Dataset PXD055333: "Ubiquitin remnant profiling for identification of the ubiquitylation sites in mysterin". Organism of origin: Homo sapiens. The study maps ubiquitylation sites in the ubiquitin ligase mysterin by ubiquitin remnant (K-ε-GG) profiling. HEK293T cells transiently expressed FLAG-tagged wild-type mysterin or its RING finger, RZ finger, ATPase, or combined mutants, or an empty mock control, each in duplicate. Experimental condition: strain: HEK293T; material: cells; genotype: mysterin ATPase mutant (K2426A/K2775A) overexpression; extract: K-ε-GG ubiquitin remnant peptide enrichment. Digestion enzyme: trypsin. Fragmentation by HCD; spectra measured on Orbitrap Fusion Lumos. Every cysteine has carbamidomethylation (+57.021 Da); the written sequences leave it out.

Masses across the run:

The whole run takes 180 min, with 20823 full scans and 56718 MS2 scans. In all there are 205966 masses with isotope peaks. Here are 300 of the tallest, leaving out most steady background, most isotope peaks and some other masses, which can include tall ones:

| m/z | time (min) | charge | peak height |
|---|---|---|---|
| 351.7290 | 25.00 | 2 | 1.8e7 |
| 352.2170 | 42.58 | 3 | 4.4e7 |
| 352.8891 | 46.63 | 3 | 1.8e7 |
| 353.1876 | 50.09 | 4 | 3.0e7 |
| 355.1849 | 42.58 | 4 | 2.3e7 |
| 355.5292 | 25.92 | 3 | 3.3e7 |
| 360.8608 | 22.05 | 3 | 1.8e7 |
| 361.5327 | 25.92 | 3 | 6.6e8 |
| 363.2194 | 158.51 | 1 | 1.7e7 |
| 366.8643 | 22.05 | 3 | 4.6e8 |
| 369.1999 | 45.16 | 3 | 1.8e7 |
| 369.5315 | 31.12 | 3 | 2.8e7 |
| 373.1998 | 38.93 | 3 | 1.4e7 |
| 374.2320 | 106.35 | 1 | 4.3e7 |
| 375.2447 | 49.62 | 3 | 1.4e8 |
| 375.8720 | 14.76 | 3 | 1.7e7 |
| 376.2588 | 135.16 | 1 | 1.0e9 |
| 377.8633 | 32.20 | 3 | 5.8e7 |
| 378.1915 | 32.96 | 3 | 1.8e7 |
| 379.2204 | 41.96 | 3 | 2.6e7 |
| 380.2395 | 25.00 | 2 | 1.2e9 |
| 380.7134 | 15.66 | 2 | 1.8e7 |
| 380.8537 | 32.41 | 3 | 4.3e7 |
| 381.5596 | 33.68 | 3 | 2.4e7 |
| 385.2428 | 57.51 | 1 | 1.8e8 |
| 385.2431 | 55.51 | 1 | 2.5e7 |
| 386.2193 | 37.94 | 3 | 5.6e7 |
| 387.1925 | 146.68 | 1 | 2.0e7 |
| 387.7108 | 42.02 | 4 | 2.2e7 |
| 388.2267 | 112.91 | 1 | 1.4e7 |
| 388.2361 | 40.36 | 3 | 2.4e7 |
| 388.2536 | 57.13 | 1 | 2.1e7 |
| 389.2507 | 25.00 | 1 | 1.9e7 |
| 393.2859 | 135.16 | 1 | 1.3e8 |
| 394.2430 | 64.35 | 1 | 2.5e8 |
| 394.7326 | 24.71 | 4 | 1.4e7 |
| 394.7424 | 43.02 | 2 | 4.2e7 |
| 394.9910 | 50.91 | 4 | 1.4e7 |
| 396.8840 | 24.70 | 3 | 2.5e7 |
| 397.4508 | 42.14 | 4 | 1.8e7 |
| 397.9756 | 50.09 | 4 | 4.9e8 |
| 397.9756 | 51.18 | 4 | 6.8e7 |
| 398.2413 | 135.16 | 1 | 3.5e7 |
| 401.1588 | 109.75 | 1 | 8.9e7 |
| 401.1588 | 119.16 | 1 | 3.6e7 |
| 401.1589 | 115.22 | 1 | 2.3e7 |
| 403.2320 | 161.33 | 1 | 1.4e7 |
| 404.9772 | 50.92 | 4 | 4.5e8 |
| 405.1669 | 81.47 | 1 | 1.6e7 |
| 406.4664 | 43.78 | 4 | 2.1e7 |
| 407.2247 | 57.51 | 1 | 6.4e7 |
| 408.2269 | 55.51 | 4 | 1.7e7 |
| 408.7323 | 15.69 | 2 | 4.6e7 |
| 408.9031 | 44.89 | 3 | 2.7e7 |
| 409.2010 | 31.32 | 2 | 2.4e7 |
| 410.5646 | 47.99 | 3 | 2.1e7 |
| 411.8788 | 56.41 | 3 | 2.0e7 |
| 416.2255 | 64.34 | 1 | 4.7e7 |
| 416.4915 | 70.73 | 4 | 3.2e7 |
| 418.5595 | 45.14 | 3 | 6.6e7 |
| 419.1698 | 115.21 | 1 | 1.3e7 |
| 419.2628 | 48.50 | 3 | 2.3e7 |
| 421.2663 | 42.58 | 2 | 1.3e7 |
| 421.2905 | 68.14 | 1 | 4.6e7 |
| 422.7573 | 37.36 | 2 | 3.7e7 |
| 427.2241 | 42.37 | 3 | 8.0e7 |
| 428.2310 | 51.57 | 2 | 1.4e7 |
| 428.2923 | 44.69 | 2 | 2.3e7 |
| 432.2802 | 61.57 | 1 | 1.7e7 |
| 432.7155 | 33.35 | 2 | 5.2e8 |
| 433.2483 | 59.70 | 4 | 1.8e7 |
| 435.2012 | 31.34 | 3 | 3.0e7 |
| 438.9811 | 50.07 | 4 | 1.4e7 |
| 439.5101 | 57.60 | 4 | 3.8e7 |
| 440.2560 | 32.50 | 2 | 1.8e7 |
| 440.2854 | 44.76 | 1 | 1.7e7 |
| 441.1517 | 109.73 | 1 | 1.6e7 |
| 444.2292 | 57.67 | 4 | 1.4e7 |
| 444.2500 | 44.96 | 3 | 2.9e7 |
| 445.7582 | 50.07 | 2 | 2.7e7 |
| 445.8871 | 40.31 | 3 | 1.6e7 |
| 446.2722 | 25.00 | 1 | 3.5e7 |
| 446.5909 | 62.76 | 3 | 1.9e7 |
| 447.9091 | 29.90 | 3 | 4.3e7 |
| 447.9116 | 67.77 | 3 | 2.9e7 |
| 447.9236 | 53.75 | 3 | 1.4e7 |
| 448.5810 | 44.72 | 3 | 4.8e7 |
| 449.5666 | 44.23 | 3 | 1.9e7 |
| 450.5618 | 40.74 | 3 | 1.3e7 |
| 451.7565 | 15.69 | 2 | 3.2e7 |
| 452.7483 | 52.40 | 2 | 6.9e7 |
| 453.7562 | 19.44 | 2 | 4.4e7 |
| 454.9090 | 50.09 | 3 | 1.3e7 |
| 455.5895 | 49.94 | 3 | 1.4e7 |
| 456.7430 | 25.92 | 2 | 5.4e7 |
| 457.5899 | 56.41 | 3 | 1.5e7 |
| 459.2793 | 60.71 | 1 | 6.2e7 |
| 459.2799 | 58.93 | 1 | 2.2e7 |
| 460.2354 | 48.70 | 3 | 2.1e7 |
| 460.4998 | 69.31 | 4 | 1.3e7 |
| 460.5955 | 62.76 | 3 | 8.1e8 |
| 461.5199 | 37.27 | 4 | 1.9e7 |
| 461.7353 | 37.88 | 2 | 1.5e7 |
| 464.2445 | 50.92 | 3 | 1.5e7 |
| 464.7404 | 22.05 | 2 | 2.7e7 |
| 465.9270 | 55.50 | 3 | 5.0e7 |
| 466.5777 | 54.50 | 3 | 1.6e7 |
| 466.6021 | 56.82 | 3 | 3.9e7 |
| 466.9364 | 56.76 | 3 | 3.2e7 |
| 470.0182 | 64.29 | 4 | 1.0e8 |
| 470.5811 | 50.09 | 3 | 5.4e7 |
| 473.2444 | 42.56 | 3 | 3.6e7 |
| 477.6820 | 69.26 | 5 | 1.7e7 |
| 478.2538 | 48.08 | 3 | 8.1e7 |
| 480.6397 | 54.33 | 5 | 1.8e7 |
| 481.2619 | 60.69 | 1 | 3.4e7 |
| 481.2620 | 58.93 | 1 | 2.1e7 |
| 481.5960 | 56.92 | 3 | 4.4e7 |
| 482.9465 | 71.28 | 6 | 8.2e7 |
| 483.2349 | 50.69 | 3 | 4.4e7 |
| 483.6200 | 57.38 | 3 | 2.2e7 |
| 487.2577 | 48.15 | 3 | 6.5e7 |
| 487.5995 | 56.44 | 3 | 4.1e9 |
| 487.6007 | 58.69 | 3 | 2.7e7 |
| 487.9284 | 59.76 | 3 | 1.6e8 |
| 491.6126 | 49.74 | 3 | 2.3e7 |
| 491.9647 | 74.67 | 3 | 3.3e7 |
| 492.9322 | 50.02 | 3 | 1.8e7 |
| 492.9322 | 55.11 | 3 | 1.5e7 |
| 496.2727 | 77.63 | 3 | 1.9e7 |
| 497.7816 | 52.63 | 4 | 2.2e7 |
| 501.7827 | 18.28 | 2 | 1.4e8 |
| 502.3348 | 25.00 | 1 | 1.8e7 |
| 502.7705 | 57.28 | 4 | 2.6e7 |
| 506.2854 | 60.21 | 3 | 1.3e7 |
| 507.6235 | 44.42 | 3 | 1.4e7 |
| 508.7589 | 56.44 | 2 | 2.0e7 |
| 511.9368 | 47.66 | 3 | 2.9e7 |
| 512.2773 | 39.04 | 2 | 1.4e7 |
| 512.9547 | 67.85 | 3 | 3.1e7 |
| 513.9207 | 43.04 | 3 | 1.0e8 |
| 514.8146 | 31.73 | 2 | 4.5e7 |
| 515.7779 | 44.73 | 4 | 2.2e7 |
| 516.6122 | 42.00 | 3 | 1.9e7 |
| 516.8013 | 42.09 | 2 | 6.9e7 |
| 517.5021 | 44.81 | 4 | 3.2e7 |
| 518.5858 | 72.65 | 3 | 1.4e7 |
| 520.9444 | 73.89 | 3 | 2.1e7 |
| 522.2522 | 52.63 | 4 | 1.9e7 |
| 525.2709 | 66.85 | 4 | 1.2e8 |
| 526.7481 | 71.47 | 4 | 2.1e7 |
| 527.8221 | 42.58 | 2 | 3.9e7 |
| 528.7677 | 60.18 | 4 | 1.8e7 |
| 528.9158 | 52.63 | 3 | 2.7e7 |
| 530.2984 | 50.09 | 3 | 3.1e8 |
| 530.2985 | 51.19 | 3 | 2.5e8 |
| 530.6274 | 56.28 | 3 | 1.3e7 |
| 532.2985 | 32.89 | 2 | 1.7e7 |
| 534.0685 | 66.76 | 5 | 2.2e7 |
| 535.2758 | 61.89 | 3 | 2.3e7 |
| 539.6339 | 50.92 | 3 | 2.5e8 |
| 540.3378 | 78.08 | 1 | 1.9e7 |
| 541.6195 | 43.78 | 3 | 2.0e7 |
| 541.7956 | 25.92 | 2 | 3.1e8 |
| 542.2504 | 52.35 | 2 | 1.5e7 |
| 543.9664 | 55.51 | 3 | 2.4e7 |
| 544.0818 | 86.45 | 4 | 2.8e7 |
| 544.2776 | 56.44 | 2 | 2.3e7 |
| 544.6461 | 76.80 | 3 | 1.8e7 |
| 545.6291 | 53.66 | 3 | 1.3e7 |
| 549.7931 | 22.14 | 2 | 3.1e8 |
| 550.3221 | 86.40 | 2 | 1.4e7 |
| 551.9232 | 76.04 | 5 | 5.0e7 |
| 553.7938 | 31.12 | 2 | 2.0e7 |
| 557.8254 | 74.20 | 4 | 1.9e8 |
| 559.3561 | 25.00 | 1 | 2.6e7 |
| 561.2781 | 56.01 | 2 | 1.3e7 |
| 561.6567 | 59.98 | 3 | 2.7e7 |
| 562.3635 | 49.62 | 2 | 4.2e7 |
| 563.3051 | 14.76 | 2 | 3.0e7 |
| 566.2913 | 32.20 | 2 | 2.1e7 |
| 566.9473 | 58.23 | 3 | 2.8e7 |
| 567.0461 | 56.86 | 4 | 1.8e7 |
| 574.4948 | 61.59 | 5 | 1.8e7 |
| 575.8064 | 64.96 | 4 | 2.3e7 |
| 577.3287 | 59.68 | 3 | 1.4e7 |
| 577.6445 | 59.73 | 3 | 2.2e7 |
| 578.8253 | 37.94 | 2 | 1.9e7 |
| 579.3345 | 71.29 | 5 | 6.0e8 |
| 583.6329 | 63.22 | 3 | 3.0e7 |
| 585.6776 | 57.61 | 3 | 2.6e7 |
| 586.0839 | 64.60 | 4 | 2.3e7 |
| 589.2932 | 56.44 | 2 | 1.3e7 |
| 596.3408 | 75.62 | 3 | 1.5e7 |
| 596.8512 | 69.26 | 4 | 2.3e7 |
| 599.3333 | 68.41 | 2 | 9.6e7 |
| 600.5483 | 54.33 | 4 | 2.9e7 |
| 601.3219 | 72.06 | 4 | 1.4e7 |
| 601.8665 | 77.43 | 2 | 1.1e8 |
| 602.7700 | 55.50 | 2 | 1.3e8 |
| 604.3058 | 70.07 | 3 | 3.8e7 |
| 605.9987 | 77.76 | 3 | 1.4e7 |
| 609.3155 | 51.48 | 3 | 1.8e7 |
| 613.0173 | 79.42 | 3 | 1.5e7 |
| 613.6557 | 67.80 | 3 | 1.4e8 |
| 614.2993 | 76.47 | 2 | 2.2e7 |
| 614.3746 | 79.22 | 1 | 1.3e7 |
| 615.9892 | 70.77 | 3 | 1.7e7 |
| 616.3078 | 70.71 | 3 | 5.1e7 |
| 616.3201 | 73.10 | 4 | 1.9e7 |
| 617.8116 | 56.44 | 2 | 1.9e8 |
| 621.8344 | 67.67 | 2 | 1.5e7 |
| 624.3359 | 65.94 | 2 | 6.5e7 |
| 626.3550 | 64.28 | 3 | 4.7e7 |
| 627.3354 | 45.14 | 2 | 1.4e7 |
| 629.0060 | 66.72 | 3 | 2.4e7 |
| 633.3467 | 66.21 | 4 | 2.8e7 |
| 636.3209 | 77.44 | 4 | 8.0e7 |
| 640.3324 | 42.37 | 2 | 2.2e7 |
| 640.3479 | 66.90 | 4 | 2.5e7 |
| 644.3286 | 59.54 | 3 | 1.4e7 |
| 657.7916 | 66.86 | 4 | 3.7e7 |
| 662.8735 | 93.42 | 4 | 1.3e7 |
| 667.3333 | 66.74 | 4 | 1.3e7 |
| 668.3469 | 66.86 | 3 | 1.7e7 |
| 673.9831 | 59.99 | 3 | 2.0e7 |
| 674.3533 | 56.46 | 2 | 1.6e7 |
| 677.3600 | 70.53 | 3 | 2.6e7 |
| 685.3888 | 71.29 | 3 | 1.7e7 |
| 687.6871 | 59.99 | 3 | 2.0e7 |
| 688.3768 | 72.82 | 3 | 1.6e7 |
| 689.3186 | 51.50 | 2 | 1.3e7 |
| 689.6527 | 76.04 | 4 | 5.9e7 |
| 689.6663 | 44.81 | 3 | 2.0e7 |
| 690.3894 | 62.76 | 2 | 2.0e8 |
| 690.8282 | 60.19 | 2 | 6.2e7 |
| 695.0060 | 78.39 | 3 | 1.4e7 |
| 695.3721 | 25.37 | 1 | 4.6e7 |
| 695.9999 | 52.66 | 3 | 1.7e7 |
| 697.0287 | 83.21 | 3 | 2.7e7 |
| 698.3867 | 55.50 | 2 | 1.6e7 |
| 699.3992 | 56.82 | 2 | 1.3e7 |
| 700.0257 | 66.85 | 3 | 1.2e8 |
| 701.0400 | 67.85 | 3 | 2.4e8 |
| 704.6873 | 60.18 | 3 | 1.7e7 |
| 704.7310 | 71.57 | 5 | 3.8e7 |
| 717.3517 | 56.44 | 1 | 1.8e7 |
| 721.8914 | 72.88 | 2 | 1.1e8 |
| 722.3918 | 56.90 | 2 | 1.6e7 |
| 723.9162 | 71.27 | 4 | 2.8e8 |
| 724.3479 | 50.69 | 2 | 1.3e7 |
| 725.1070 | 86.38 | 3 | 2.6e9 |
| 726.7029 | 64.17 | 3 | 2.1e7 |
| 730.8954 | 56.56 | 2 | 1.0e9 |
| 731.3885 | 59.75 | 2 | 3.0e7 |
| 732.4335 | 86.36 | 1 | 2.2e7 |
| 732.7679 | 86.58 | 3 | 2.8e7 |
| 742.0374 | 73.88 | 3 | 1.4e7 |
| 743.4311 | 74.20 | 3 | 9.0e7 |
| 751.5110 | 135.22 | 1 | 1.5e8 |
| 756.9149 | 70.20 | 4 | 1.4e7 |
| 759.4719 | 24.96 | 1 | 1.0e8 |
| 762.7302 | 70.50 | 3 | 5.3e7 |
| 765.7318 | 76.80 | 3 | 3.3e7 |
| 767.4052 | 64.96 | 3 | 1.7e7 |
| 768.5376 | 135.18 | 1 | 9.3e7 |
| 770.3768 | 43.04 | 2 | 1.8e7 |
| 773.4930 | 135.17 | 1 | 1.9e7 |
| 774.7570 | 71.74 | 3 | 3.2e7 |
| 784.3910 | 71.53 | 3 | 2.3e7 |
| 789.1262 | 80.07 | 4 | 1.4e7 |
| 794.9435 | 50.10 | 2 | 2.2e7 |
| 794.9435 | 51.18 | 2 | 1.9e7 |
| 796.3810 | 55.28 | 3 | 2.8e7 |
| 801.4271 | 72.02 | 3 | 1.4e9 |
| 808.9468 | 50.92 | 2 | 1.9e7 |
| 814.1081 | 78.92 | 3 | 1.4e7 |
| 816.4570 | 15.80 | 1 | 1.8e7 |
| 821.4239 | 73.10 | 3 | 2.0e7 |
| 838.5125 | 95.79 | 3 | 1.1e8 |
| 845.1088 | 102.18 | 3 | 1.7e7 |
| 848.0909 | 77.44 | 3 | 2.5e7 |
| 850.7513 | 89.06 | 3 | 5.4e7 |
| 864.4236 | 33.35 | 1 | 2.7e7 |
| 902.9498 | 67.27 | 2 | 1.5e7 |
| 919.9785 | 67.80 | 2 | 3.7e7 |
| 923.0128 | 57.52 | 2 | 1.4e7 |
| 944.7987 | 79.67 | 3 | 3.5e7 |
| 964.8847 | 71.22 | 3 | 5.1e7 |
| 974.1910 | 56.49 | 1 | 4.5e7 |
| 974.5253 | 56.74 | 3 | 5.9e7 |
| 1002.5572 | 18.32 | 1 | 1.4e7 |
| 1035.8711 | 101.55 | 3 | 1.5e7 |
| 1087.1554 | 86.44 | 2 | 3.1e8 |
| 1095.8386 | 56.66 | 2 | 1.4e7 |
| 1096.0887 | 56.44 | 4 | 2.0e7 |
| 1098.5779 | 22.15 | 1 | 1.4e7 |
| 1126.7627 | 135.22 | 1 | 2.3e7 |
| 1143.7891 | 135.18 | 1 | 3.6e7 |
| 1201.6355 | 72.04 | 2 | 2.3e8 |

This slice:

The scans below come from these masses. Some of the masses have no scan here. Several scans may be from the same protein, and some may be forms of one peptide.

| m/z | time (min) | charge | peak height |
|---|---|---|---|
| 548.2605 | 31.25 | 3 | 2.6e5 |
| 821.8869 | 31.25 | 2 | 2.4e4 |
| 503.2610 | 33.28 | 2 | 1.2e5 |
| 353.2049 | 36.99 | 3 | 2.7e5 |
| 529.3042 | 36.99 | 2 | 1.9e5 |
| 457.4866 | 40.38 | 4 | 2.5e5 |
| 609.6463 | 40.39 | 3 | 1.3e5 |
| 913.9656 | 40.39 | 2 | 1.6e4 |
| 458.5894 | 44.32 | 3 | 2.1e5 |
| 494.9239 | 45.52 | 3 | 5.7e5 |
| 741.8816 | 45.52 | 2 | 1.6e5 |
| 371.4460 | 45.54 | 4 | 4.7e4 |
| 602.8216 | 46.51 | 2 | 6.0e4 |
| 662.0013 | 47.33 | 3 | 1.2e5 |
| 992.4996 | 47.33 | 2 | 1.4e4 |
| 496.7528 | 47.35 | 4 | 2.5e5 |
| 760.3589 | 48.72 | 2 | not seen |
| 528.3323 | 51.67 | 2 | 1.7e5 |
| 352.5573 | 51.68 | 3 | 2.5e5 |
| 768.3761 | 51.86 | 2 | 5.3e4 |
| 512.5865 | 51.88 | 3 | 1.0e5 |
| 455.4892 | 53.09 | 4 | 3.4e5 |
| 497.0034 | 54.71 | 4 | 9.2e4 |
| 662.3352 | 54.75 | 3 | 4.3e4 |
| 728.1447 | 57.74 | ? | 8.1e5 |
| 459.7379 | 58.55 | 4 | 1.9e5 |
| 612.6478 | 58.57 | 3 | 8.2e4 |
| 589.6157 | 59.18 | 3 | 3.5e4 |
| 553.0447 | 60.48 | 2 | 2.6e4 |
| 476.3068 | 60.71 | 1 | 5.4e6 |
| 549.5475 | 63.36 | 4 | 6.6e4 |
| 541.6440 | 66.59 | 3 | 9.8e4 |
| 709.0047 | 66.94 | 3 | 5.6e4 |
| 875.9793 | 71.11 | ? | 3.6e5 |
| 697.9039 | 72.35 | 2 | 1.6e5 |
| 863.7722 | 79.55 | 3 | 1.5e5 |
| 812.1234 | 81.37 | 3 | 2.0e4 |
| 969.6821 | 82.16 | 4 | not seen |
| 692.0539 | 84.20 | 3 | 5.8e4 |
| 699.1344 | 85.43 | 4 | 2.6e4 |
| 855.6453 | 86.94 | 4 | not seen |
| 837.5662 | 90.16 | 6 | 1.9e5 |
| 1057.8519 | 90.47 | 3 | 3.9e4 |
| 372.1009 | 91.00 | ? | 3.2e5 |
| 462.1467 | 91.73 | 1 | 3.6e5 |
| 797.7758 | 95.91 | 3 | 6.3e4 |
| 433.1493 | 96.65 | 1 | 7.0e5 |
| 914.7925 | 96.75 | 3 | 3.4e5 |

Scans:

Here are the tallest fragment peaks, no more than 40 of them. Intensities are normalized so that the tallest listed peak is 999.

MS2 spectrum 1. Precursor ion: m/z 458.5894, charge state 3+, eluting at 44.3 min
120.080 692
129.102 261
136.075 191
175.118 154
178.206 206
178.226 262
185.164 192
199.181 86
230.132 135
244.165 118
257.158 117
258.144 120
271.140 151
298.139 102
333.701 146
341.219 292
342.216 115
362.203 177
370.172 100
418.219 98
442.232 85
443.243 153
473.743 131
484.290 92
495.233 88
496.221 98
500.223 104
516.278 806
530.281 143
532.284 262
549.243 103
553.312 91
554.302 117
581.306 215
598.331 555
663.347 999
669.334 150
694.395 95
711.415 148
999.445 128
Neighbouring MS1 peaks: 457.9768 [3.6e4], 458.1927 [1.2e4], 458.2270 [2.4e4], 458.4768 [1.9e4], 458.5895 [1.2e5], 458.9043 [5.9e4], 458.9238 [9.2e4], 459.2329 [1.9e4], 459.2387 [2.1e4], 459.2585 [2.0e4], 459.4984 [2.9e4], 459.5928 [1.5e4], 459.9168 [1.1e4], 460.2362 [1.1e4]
Fragment annotation: nothing assigned
Sequence: unknown

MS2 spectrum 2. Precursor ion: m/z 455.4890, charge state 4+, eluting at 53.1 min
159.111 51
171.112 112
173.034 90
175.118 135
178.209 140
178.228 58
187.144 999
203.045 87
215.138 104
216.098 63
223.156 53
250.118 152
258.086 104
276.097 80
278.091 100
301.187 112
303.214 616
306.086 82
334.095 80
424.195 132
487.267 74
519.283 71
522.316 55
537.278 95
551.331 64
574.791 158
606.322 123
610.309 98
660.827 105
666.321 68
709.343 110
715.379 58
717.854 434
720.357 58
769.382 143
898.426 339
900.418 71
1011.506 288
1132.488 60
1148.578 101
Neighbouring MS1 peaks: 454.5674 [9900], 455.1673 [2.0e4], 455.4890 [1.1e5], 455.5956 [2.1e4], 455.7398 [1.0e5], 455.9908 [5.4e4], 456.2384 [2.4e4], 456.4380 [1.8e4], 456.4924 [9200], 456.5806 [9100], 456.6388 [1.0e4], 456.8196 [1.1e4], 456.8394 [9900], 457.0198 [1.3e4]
Fragment annotation: y1 (175.12) | y2 (303.21) | y10 2+ (610.31) | b2 (171.11)
Sequence: AVQGLMRLAANM[Oxidation]EDKR
How sure: 55%
Next best: none
Source protein: Laminin subunit beta-4 (LAMB4, A4D0S4), if the peptide is right
Apparently also in the isolation window: KQMVIDVLHPGK/3 at m/z 455.60, with y3 (301.19) | b4 (487.27) | y5 (551.33) | b6 (715.38)

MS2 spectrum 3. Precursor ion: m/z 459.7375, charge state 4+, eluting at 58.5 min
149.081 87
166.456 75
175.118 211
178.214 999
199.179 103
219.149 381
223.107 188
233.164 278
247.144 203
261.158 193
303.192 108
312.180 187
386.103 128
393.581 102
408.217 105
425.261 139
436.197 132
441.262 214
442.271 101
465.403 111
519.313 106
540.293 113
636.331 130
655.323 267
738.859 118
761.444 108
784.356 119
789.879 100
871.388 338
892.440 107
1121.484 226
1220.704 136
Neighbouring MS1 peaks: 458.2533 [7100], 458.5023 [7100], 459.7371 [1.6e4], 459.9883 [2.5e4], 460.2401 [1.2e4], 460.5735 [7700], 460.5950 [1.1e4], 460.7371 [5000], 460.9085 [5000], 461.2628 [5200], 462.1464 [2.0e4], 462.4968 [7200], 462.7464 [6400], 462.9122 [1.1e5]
Fragment annotation: y1 (175.12) | y2 (312.18) | y3 (425.26) | y4 (540.29) | y5 (655.32) | y6 (784.36) | y7 (871.39) | y7 2+ (436.20) | y9 (1121.48) | y11 2+ (738.86) | b2 (247.14) | a2 (219.15) | FI-CO internal (233.16) | FI internal (261.16)
Sequence: VFIIK[GG]SYSEDDIHR
How sure: 99%
Next best: none
Source protein: YTH domain-containing family protein 1 (YTHDF1, Q9BYJ9) (or a close relative)

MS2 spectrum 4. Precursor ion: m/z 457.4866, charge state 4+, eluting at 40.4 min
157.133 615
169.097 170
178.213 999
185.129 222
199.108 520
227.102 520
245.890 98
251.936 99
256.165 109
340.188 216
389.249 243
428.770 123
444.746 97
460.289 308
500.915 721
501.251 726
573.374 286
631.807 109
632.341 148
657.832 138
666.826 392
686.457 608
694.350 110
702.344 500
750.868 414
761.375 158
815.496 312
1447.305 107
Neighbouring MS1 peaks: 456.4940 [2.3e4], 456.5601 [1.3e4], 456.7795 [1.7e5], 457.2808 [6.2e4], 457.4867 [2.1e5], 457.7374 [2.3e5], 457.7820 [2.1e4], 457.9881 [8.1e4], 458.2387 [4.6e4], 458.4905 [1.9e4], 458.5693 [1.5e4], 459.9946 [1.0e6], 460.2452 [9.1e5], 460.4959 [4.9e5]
Fragment annotation: y5 (632.34) | y6 (761.38) | y10 2+ (666.83) | y11 2+ (702.34) | y12 2+ (750.87) | y12 3+ (500.92) | b2 (185.13) | b3 (256.17) | a2 (157.13) | y12 3+ M+1 (501.25)
Sequence: ALAAPAAEEK[GG]EEAREK
How sure: 90%
Next best: none
Source protein: Large neutral amino acids transporter small subunit 1 (SLC7A5, Q01650)

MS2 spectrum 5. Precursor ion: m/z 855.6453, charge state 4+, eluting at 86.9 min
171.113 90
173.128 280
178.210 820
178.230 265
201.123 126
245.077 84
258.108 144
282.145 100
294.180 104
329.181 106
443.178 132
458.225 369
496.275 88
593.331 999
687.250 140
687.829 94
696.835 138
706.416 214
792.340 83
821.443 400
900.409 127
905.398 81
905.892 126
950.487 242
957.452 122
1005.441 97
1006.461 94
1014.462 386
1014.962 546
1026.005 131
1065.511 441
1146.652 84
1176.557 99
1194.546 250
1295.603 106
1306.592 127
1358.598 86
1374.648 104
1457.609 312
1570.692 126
Fragment annotation: y2 (294.18) | y4 (496.28) | y5 (593.33) | y6 (706.42) | y7 (821.44) | y8 (950.49) | y9 (1065.51) | y10 (1194.55) | y11 (1295.60) | y12 2+ (696.84) | b2 (201.12) | b3 (329.18) | b4 (458.23) | b14 2+ (900.41) | b16 2+ (1014.46) | b22 3+ (905.40) | y10-H2O (1176.56) | y12-H2O (1374.65) | y12-H2O 2+ (687.83) | b16-H2O 2+ (1005.44) | a2 (173.13) | IG internal (171.11) | ED internal (245.08) | QE internal (258.11) | DPTE internal (443.18) | PTEDED internal (687.25) | b16 2+ M+1 (1014.96)
Sequence: SLQEIGDK[GG]NDHWFDIDPTEDEDLPTTFK
How sure: 99%
Next best: none
Source protein: E3 ubiquitin-protein ligase DZIP3 (DZIP3, Q86Y13)

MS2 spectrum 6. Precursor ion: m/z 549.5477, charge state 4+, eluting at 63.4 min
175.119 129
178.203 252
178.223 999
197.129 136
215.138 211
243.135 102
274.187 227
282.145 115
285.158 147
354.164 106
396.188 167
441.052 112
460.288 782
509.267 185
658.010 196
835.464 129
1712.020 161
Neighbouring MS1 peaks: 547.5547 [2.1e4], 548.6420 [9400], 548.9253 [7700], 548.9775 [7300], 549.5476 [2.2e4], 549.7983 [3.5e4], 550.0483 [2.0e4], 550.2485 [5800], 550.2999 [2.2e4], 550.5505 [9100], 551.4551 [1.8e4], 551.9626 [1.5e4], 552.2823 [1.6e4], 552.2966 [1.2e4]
Fragment annotation: y1 (175.12) | y2 (274.19) | y4 (460.29) | b2 (243.14) | b3-H2O (282.15) | b4-H2O (396.19) | b5-H2O (509.27) | a2 (215.14) | LGN internal (285.16)
Sequence: ELGNIIQK[GG]HAQANGFSVVR
How sure: 60%
Next best: none
Source protein: Methionine aminopeptidase 1 (METAP1, P53582), if the peptide is right

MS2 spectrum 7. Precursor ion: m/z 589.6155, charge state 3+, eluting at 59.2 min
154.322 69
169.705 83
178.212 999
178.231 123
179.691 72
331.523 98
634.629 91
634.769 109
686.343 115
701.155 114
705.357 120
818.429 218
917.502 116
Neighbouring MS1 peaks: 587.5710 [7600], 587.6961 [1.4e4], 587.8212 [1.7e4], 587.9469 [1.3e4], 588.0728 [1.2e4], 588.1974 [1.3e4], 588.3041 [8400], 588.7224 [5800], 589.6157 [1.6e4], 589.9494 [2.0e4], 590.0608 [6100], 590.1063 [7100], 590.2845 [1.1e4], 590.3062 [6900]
Fragment annotation: y4 (705.36) | y5 (818.43) | y6 (917.50)
Sequence: LCEGFNEVLK[GG]QCR
How sure: 90%
Next best: none
Source protein: Coiled-coil-helix-coiled-coil-helix domain-containing protein 2 (CHCHD2, Q9Y6H1)

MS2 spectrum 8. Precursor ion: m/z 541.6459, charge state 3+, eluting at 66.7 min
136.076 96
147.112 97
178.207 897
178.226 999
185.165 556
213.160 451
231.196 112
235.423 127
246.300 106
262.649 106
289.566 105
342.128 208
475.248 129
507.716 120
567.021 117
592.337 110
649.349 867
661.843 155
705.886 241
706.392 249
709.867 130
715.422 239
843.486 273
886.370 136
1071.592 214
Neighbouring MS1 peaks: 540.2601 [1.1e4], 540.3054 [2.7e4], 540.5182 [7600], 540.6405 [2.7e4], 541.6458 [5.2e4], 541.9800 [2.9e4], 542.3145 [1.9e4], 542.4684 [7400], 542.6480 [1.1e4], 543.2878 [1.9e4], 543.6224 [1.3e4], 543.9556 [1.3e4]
Fragment annotation: y5 (715.42) | y6 (843.49) | y8 (1071.59) | y10 2+ (649.35) | y11 2+ (705.89) | b2 (213.16) | a2 (185.17) | PED internal (342.13) | y11 2+ M+1 (706.39)
Sequence: IVLPEDLQLK[GG]NAR
How sure: 90%
Next best: none
Source protein: E3 ubiquitin-protein ligase FANCL (FANCL, Q9NW38)

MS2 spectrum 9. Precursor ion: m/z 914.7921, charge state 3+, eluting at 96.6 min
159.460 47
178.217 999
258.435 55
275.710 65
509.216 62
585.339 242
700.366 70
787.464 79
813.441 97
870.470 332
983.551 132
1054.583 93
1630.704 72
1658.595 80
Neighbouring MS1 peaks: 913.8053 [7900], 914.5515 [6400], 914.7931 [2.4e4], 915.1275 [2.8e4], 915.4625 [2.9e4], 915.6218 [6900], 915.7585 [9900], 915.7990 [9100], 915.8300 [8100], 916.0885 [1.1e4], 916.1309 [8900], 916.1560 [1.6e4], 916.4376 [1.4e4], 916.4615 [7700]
Fragment annotation: y5 (585.34) | y6 (700.37) | y7 (813.44) | y8 (870.47) | y9 (983.55) | y10 (1054.58)
Sequence: EGNYK[GG]LAYELYTEALGIDPNNIK
How sure: 90%
Next best: none
Source protein: DnaJ homolog subfamily C member 7 (DNAJC7, Q99615)

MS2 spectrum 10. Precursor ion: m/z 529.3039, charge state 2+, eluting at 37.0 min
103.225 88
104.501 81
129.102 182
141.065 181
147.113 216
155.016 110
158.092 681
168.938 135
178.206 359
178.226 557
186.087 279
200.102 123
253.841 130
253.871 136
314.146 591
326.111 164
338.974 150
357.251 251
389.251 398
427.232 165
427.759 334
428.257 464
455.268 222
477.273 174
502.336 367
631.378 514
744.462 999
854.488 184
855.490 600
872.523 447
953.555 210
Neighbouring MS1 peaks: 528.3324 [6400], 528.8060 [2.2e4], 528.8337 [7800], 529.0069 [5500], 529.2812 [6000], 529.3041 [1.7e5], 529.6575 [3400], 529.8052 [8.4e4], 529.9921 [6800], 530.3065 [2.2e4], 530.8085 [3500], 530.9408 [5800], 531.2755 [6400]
Fragment annotation: y1 (147.11) | y2 (389.25) | y3 (502.34) | y4 (631.38) | y5 (744.46) | y6 (872.52) | b2 (186.09) | b3 (314.15) | b4 (427.23) | y1-H2O (129.10) | y6-NH3 (855.49) | y6-H2O 2+ (427.76) | a2 (158.09) | AQ internal (200.10)
Sequence: NAQLELK[GG]K
How sure: 99%
Next best: none
Source protein: DnaJ homolog subfamily C member 7 (DNAJC7, Q99615)

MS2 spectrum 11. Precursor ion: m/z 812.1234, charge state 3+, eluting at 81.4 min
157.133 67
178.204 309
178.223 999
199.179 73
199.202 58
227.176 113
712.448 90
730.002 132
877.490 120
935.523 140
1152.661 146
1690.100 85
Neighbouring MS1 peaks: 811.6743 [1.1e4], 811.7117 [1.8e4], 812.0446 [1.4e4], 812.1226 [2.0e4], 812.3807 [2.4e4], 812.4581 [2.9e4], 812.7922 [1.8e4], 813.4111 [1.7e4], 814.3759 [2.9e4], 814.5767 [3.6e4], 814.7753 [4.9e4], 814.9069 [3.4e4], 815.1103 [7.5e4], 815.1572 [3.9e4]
Fragment annotation: y6 (712.45) | y10 (1152.66) | b2 (227.18) | a2 (199.18)
Sequence: LILEVGEK[GG]SQAPTLELLQNPK
How sure: 60%
Next best: none
Source protein: E3 ubiquitin-protein ligase TRIM4 (TRIM4, Q9C037), if the peptide is right

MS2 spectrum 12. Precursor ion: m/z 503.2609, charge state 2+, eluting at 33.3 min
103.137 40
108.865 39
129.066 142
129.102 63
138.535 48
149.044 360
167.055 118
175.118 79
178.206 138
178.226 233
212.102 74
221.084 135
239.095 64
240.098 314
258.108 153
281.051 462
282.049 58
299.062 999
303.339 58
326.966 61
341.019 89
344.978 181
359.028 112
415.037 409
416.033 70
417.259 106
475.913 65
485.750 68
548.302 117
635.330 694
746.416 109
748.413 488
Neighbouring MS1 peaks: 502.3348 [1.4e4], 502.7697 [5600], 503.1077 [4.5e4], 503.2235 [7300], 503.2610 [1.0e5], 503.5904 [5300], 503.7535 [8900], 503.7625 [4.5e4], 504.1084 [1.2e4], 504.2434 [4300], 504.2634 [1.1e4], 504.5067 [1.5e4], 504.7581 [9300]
Fragment annotation: y1 (175.12) | y2 (417.26) | y3 (548.30) | y4 (635.33) | y5 (748.41) | b2 (258.11) | b2-H2O (240.10)
Sequence: EQLSMK[GG]R
How sure: 99%
Next best: none
Source protein: E3 ubiquitin-protein ligase DZIP3 (DZIP3, Q86Y13)

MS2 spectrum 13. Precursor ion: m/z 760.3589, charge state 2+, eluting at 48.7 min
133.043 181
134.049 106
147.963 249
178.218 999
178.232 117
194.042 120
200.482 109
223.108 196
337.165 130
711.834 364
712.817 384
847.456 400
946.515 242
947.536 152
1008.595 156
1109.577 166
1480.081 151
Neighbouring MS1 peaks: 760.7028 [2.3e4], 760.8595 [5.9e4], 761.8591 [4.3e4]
Fragment annotation: y6 (847.46) | y7 (946.52) | y8 (1109.58) | a2 (223.11) | immonium C(cam) (133.04)
Sequence: SYCYVSK[GG]EELK
How sure: 80%
Next best: SYCYVSKEELK[GG], 10%
Source protein: Isopentenyl-diphosphate Delta-isomerase 1 (IDI1, Q13907)

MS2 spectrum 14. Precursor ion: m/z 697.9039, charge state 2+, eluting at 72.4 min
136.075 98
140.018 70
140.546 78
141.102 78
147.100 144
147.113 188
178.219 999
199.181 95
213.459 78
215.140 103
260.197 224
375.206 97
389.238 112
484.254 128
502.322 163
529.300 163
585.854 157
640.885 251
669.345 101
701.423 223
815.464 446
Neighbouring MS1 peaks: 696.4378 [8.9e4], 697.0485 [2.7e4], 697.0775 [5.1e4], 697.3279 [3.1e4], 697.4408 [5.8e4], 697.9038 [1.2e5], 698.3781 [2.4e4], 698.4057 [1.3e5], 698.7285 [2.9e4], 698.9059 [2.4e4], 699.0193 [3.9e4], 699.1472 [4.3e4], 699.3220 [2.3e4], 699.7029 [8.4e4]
Fragment annotation: y1 (147.11) | y2 (260.20) | y3 (389.24) | y4 (502.32) | y6 (701.42) | y7 (815.46) | y8 2+ (529.30) | y9 2+ (585.85)
Sequence: [Gln->pyro-Glu]-QLLK[GG]NAQLELK
How sure: 99%
Next best: none
Source protein: DnaJ homolog subfamily C member 7 (DNAJC7, Q99615)

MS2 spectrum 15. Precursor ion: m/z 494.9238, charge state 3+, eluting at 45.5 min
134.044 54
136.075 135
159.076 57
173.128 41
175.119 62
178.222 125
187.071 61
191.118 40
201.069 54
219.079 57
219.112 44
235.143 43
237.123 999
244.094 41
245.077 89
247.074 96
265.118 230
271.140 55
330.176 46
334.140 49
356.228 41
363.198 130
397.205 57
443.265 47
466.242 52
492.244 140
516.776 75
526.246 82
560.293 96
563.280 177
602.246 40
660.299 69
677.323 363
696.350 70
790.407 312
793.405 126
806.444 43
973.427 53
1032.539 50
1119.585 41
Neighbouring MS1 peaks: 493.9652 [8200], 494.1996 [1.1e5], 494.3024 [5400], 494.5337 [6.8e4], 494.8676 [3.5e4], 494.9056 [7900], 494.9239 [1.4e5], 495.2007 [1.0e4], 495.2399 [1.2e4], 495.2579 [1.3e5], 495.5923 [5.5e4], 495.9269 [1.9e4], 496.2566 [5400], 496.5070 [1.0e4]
Fragment annotation: y1 (175.12) | y3 (363.20) | y4 (492.24) | y5 (563.28) | y6 (677.32) | y7 (790.41) | y8 (1032.54) | y8 2+ (516.78) | y9 (1119.59) | y9 2+ (560.29) | b2 (265.12) | b6 (806.44) | y6-NH3 (660.30) | a2 (237.12) | SK[GG] internal (330.18) | K[GG]L internal (356.23) | SK[GG]L internal (443.27) | immonium Y (136.08)
Sequence: TYVSK[GG]LNAETSR
How sure: 99%
Next best: none
Source protein: E3 ubiquitin-protein ligase DZIP3 (DZIP3, Q86Y13)

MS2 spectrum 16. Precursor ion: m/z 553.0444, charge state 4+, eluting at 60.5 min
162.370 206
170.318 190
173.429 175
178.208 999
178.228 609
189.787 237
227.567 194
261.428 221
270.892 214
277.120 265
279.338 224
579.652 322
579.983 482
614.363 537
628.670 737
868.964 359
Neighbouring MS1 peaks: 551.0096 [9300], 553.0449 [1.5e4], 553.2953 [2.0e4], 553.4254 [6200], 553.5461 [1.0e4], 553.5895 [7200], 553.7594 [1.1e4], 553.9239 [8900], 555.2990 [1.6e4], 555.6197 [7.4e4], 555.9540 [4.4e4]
Fragment annotation: y4 (614.36) | y13 2+ (868.96) | y13 3+ (579.65) | y14 3+ (628.67) | y13 3+ M+1 (579.98)
Sequence: EPVFEFVRPPPYHPK[GG]QK
How sure: 50%
Next best: none
Source protein: Large ribosomal subunit protein mL38 (MRPL38, Q96DV4), if the peptide is right

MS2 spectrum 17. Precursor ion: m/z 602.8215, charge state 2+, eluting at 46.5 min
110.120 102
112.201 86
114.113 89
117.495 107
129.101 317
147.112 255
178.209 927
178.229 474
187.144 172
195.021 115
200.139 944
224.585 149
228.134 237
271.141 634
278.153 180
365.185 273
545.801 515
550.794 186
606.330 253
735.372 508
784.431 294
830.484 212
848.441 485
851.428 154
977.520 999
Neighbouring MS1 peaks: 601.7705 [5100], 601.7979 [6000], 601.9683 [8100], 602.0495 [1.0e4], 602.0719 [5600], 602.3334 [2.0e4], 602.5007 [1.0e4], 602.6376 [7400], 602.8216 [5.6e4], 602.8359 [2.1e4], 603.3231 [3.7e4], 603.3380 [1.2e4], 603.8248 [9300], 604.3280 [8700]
Fragment annotation: y1 (147.11) | y2 (278.15) | y3 (365.19) | y5 (606.33) | y6 (735.37) | y7 (977.52) | y8 2+ (545.80) | b2 (228.13) | y1-H2O (129.10) | a2 (200.14)
Sequence: NLK[GG]EQLSMK
How sure: 99%
Next best: none
Source protein: E3 ubiquitin-protein ligase DZIP3 (DZIP3, Q86Y13)

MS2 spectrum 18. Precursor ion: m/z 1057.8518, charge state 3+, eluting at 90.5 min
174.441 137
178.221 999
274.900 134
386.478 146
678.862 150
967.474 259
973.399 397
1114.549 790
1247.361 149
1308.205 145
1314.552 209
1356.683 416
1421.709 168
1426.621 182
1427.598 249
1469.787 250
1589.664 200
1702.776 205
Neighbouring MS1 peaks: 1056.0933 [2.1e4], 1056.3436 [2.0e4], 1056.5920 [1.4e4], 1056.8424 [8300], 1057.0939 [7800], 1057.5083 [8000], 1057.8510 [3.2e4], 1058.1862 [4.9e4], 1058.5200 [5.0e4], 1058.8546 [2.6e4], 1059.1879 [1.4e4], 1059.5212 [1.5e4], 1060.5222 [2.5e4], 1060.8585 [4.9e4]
Fragment annotation: y8 (967.47) | y9 (1114.55) | y10 (1356.68) | y10 2+ (678.86) | y11 (1469.79) | b9 (973.40) | b14 (1426.62) | b15 (1589.66) | b16 (1702.78)
Sequence: DVQAGSHDYPGEGIYLLK[GG]FDNSYSLLR
How sure: 90%
Next best: none
Source protein: Protein TMED8 (TMED8, Q6PL24)

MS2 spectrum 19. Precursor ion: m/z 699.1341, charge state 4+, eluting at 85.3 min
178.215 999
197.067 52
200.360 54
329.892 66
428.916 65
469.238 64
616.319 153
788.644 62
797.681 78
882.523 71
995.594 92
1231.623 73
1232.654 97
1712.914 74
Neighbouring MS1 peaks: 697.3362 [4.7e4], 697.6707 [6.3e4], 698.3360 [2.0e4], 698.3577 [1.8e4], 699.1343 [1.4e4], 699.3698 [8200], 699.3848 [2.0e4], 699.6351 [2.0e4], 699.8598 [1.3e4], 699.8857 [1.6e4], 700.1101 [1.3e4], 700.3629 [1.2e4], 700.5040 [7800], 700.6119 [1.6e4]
Fragment annotation: y10 (1231.62) | y10 2+ (616.32) | b7 (882.52) | b8 (995.59)
Sequence: RLK[GG]AELGIPLEEVPPEEINYLTR
How sure: 60%
Next best: none
Source protein: Isopentenyl-diphosphate Delta-isomerase 1 (IDI1, Q13907), if the peptide is right

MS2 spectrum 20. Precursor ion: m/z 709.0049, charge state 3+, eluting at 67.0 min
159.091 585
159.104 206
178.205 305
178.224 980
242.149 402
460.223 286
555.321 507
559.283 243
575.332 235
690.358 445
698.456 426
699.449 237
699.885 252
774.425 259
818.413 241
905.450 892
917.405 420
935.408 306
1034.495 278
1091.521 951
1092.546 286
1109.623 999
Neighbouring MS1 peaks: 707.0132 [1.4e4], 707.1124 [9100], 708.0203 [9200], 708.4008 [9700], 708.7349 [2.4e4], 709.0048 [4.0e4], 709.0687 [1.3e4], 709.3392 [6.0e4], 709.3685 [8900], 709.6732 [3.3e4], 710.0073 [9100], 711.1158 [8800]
Fragment annotation: y3 (575.33) | y4 (690.36) | y5 (818.41) | y6 (905.45) | y7 (1091.52) | b10 (935.41) | b11 (1034.50) | b10-H2O (917.41) | immonium W (159.09)
Sequence: SPVDYGTSAGVWSQDK[GG]WK
How sure: 90%
Next best: none
Source protein: YTH domain-containing family protein 1 (YTHDF1, Q9BYJ9)

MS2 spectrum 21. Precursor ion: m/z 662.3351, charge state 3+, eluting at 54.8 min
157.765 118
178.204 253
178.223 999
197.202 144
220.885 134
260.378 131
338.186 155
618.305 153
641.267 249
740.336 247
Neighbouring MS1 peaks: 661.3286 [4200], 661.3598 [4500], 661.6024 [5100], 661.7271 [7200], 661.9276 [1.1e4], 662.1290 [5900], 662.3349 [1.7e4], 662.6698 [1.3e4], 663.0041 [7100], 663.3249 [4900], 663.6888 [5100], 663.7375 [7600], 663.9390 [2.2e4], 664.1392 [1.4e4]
Fragment annotation: y2 (338.19) | y5 (641.27) | y6 (740.34)
Sequence: FKQEGVLNSK[GG]VGMDYR
How sure: 35%
Next best: FK[GG]QEGVLNSKVGMDYR, 25%
Source protein: Thimet oligopeptidase (THOP1, P52888), if the peptide is right

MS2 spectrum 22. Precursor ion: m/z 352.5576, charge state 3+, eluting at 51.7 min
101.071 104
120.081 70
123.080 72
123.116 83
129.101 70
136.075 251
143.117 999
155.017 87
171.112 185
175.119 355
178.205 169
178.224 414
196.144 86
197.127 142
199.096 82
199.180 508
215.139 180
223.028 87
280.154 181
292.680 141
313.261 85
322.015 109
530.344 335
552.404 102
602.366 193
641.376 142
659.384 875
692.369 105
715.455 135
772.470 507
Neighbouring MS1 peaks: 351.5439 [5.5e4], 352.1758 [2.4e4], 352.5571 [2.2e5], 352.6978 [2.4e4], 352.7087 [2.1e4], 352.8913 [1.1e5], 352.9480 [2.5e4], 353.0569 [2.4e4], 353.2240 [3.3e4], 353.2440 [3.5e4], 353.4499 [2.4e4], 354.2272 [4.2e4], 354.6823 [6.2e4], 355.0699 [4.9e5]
Fragment annotation: y1 (175.12) | y3 (530.34) | y4 (659.38) | y5 (772.47) | b2 (171.11) | y4-H2O (641.38) | a2 (143.12)
Sequence: AVILELK[GG]R
How sure: 99%
Next best: none
Source protein: Thimet oligopeptidase (THOP1, P52888)

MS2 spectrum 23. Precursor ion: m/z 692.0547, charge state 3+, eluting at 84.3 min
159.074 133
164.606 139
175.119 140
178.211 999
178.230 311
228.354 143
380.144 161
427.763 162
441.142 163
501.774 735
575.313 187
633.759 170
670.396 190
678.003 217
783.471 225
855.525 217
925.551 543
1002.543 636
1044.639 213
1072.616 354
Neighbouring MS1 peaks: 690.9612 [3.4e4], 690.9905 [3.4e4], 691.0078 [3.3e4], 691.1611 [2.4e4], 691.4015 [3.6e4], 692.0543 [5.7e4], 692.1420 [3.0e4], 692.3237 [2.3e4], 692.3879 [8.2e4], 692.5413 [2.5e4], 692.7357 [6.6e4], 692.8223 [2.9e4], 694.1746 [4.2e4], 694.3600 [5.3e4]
Fragment annotation: y8 (1002.54) | y8 2+ (501.77) | y9 2+ (575.31) | b6 (670.40) | b7 (783.47) | b8 2+ (427.76) | b9 (925.55) | b10 (1072.62)
Sequence: TRIEGLLAAFPK[GG]LMNTGK
How sure: 80%
Next best: TRIEGLLAAFPKLMNTGK[GG], 10%
Source protein: Coatomer subunit delta (ARCN1, P48444)

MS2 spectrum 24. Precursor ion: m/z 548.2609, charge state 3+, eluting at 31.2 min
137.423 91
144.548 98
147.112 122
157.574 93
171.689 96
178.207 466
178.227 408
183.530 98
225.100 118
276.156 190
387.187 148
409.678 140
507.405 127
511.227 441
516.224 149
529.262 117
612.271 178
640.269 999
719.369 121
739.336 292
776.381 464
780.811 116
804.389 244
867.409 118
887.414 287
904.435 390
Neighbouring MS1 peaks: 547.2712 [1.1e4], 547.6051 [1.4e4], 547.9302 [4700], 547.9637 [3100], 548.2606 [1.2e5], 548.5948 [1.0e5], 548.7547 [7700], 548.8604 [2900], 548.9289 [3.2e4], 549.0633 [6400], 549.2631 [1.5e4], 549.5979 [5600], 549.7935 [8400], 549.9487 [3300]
Fragment annotation: y1 (147.11) | y2 (276.16) | y5 (776.38) | y6 (904.44) | b2 (225.10) | b6 (511.23) | b7 (640.27) | b8 (739.34) | b9 (867.41) | y3-H2O (387.19) | y4-H2O (516.22) | y6-NH3 (887.41) | a7 (612.27)
Sequence: HSGASAEVQK[GG]EEEK
How sure: 99%
Next best: none
Source protein: DnaJ homolog subfamily C member 7 (DNAJC7, Q99615)

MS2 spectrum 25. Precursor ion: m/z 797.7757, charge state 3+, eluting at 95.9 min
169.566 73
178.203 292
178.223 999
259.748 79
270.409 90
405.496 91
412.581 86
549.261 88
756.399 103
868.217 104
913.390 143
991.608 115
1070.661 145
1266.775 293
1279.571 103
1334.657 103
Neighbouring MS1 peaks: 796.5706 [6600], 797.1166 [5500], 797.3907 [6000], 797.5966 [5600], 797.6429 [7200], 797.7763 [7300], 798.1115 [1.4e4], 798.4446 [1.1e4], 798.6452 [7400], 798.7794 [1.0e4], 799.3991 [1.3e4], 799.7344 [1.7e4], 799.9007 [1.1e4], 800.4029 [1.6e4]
Fragment annotation: y8 (1070.66) | y10 (1266.78) | b8 (913.39)
Sequence: QENDIPTDLVPVNLLLEVK[GG]K
How sure: 50%
Next best: QENDIPTDLVPVNLLLEVKK[GG], 10%
Source protein: E3 ubiquitin-protein ligase DZIP3 (DZIP3, Q86Y13), if the peptide is right

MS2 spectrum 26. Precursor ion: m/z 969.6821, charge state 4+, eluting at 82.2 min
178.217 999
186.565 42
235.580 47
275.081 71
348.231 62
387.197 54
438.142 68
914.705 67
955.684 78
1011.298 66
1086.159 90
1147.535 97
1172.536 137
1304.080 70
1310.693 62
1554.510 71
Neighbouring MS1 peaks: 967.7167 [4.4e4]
Fragment annotation: y3 (387.20) | b2 (275.08) | b3 (438.14)
Sequence: NCYPSPLNYYNFPK[GG]SCCTSVNEVICHGIPDR
How sure: 60%
Next best: none
Source protein: Methionine aminopeptidase 1 (METAP1, P53582), if the peptide is right

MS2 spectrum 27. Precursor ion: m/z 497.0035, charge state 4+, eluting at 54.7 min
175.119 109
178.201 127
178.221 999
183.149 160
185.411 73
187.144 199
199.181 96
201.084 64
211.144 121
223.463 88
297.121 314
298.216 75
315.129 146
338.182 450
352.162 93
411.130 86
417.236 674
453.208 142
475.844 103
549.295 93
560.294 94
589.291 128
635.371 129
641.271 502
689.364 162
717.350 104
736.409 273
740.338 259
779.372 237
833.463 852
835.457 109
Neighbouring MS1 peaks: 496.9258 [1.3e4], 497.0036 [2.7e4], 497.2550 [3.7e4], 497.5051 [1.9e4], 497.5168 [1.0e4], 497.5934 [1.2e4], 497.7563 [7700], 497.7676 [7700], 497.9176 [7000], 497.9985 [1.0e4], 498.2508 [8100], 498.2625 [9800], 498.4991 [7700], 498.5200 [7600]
Fragment annotation: y1 (175.12) | y2 (338.18) | y3 (453.21) | y5 (641.27) | y6 (740.34) | b6 (689.36) | QEG-H2O internal (297.12) | QEG internal (315.13)
Sequence: FKQEGVLNSK[GG]VGMDYR
How sure: 85%
Next best: none
Source protein: Thimet oligopeptidase (THOP1, P52888)

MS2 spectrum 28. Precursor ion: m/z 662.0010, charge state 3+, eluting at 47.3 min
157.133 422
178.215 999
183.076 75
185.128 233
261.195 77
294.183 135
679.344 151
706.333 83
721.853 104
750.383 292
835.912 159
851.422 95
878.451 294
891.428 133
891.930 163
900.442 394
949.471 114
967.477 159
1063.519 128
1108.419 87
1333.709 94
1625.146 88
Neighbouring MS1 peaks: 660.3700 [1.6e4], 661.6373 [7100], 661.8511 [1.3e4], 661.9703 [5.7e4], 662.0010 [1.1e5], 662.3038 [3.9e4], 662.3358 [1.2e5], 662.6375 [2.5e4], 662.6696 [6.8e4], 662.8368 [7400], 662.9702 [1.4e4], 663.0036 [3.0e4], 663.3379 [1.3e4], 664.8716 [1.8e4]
Fragment annotation: y2 (294.18) | y6 (750.38) | y7 (878.45) | y8 (949.47) | y9 (1063.52) | y11 2+ (721.85) | y13 2+ (835.91) | y14 2+ (900.44) | b2 (185.13) | b6 (679.34) | y14-H2O 2+ (891.43) | y14-NH3 2+ (891.93) | a2 (157.13)
Sequence: ALELDHK[GG]NAQAQQEFK
How sure: 99%
Next best: none
Source protein: DnaJ homolog subfamily C member 7 (DNAJC7, Q99615)

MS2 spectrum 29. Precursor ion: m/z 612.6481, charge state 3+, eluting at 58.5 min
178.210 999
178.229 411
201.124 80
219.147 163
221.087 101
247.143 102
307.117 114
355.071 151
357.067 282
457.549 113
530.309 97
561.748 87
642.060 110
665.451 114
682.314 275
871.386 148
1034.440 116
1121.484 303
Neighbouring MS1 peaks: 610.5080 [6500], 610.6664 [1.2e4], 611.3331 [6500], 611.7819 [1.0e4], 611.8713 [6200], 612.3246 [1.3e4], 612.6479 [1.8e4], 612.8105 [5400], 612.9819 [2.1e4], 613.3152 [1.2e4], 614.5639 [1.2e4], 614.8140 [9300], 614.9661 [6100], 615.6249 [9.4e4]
Same neutral mass as scan 3, at another charge and at about the same time. The peaks in common include scan 3's b2, y7 and y9.
Fragment annotation: y7 (871.39) | y8 (1034.44) | y9 (1121.48) | y10 2+ (682.31) | b2 (247.14) | a2 (219.15)
Sequence: VFIIK[GG]SYSEDDIHR
How sure: 90%
Next best: none
Source protein: YTH domain-containing family protein 1 (YTHDF1, Q9BYJ9) (or a close relative)

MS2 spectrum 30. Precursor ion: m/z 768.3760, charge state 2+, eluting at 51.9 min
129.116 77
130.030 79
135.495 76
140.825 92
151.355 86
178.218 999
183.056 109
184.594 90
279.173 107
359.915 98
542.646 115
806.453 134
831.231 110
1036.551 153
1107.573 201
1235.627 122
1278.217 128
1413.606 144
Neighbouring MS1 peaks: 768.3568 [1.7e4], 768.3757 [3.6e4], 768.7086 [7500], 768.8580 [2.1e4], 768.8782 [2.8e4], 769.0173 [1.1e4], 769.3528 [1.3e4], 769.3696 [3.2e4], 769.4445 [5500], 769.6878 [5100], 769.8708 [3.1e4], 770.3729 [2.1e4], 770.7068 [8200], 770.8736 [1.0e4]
Fragment annotation: y5 (806.45) | y7 (1036.55) | y8 (1107.57) | y10 (1235.63)
Sequence: DNAGAATEEFIK[GG]R
How sure: 90%
Next best: none
Source protein: Fructose-bisphosphate aldolase C (ALDOC, P09972)

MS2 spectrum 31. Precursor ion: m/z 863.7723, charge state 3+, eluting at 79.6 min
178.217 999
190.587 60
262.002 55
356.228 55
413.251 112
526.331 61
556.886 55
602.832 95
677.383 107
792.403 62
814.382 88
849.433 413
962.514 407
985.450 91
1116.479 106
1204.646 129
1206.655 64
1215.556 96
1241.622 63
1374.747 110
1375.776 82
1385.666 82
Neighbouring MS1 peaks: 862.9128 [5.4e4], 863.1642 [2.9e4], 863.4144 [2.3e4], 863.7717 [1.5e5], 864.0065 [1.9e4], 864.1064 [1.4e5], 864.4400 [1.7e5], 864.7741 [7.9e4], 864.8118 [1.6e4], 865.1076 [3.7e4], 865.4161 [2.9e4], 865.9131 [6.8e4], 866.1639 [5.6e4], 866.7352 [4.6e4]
Fragment annotation: y7 (677.38) | y8 (792.40) | y9 (849.43) | y10 (962.51) | y11 (1204.65) | y11 2+ (602.83) | y13 (1374.75) | b10 (985.45) | b11 (1116.48) | b12 (1215.56) | b14 (1385.67) | LK[GG] internal (356.23) | GLK[GG] internal (413.25) | GLK[GG]I internal (526.33)
Sequence: APGMNSLEQGMVGLK[GG]IGDVSSSAVK
How sure: 90%
Next best: none
Source protein: YTH domain-containing family protein 1 (YTHDF1, Q9BYJ9)

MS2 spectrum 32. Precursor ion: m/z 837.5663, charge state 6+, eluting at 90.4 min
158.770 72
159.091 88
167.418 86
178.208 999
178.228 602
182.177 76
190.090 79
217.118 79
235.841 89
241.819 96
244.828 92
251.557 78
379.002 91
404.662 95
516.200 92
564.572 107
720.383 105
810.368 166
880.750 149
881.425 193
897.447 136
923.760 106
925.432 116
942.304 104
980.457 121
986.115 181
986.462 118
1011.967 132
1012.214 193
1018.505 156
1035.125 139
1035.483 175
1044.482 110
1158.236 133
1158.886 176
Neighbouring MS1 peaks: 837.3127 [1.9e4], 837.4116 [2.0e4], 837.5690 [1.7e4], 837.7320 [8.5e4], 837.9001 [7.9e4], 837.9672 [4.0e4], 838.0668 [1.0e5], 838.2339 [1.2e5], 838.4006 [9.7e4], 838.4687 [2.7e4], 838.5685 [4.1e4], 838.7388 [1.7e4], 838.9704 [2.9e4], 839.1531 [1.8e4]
Fragment annotation: nothing assigned
Sequence: no confident match

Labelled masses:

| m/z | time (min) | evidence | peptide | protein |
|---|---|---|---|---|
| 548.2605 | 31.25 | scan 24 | HSGASAEVQK[GG]EEEK | DNAJC7 |
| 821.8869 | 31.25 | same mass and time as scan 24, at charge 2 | HSGASAEVQK[GG]EEEK | DNAJC7 |
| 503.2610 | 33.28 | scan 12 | EQLSMK[GG]R | DZIP3 |
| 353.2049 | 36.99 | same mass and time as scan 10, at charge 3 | NAQLELK[GG]K | DNAJC7 |
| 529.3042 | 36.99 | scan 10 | NAQLELK[GG]K | DNAJC7 |
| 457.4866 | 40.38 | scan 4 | ALAAPAAEEK[GG]EEAREK | SLC7A5 |
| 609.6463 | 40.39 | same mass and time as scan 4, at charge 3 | ALAAPAAEEK[GG]EEAREK | SLC7A5 |
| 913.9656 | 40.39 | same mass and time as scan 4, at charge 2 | ALAAPAAEEK[GG]EEAREK | SLC7A5 |
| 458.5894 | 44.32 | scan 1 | unassigned | - |
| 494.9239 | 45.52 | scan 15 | TYVSK[GG]LNAETSR | DZIP3 |
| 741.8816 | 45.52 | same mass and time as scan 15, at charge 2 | TYVSK[GG]LNAETSR | DZIP3 |
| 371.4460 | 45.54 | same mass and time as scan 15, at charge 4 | TYVSK[GG]LNAETSR | DZIP3 |
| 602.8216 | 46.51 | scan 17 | NLK[GG]EQLSMK | DZIP3 |
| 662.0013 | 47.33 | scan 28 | ALELDHK[GG]NAQAQQEFK | DNAJC7 |
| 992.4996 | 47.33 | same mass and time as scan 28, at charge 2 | ALELDHK[GG]NAQAQQEFK | DNAJC7 |
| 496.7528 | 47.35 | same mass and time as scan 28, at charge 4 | ALELDHK[GG]NAQAQQEFK | DNAJC7 |
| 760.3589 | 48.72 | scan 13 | SYCYVSK[GG]EELK (site uncertain) | IDI1 |
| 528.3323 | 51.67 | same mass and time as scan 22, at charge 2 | AVILELK[GG]R | THOP1 |
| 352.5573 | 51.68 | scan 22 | AVILELK[GG]R | THOP1 |
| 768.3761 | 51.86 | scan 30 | DNAGAATEEFIK[GG]R | ALDOC |
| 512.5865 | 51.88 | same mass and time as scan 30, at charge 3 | DNAGAATEEFIK[GG]R | ALDOC |
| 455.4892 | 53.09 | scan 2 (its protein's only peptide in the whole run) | AVQGLMRLAANM[Oxidation]EDKR (uncertain) | LAMB4, if the peptide is right (rests on one peptide) |
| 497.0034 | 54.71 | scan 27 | FKQEGVLNSK[GG]VGMDYR | THOP1 |
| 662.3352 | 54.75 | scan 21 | FKQEGVLNSK[GG]VGMDYR (only a guess) | THOP1, if the peptide is right |
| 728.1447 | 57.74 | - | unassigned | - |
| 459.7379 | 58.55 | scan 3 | VFIIK[GG]SYSEDDIHR | YTHDF1 (or a close relative) |
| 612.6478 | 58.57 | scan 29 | VFIIK[GG]SYSEDDIHR | YTHDF1 (or a close relative) |
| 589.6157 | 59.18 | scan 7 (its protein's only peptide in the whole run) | LCEGFNEVLK[GG]QCR | CHCHD2 (rests on one peptide) |
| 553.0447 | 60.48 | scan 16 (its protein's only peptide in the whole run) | EPVFEFVRPPPYHPK[GG]QK (only a guess) | MRPL38, if the peptide is right (rests on one peptide) |
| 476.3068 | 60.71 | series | likely a PEG-type polymer or detergent, one of a series 44.026 Da apart in neutral mass | - |
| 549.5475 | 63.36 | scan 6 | ELGNIIQK[GG]HAQANGFSVVR (uncertain) | METAP1, if the peptide is right |
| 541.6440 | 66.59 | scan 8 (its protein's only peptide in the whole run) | IVLPEDLQLK[GG]NAR | FANCL (rests on one peptide) |
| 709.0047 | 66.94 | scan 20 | SPVDYGTSAGVWSQDK[GG]WK | YTHDF1 |
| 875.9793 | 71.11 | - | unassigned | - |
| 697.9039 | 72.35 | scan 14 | [Gln->pyro-Glu]-QLLK[GG]NAQLELK | DNAJC7 |
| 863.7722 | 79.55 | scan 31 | APGMNSLEQGMVGLK[GG]IGDVSSSAVK | YTHDF1 |
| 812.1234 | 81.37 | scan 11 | LILEVGEK[GG]SQAPTLELLQNPK (uncertain) | TRIM4, if the peptide is right |
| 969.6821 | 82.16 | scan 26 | NCYPSPLNYYNFPK[GG]SCCTSVNEVICHGIPDR (uncertain) | METAP1, if the peptide is right |
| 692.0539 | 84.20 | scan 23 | TRIEGLLAAFPK[GG]LMNTGK (site uncertain) | ARCN1 |
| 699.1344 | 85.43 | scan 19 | RLK[GG]AELGIPLEEVPPEEINYLTR (uncertain) | IDI1, if the peptide is right |
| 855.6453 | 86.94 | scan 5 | SLQEIGDK[GG]NDHWFDIDPTEDEDLPTTFK | DZIP3 |
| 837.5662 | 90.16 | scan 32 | unassigned | - |
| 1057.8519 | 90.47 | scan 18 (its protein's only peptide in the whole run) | DVQAGSHDYPGEGIYLLK[GG]FDNSYSLLR | TMED8 (rests on one peptide) |
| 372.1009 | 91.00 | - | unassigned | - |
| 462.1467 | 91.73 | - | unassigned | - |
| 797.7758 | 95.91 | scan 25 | QENDIPTDLVPVNLLLEVK[GG]K (only a guess) | DZIP3, if the peptide is right |
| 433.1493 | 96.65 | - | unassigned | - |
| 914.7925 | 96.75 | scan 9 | EGNYK[GG]LAYELYTEALGIDPNNIK | DNAJC7 |

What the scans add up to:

- Scans 3, 20, 29 and 31: 3 peptides of YTH domain-containing family protein 1 (YTHDF1, Q9BYJ9). These scans cover residues 177-201, 391-404 and 454-471 of its 559 residues. 1 of the peptides could also come from a close relative.
- Scans 5, 12, 15 and 17: 4 peptides of E3 ubiquitin-protein ligase DZIP3 (DZIP3, Q86Y13). These scans cover residues 205-232, 822-831 and 847-858 of its 1208 residues. Scan 25 may belong here too.
- Scans 9, 10, 14, 24 and 28: 5 peptides of DnaJ homolog subfamily C member 7 (DNAJC7, Q99615). These scans cover residues 122-137, 269-291, 365-376 and 413-426 of its 494 residues.
- Scans 22 and 27: 2 peptides of Thimet oligopeptidase (THOP1, P52888). These scans cover residues 311-318 and 627-642 of its 689 residues. Scan 21 may belong here too.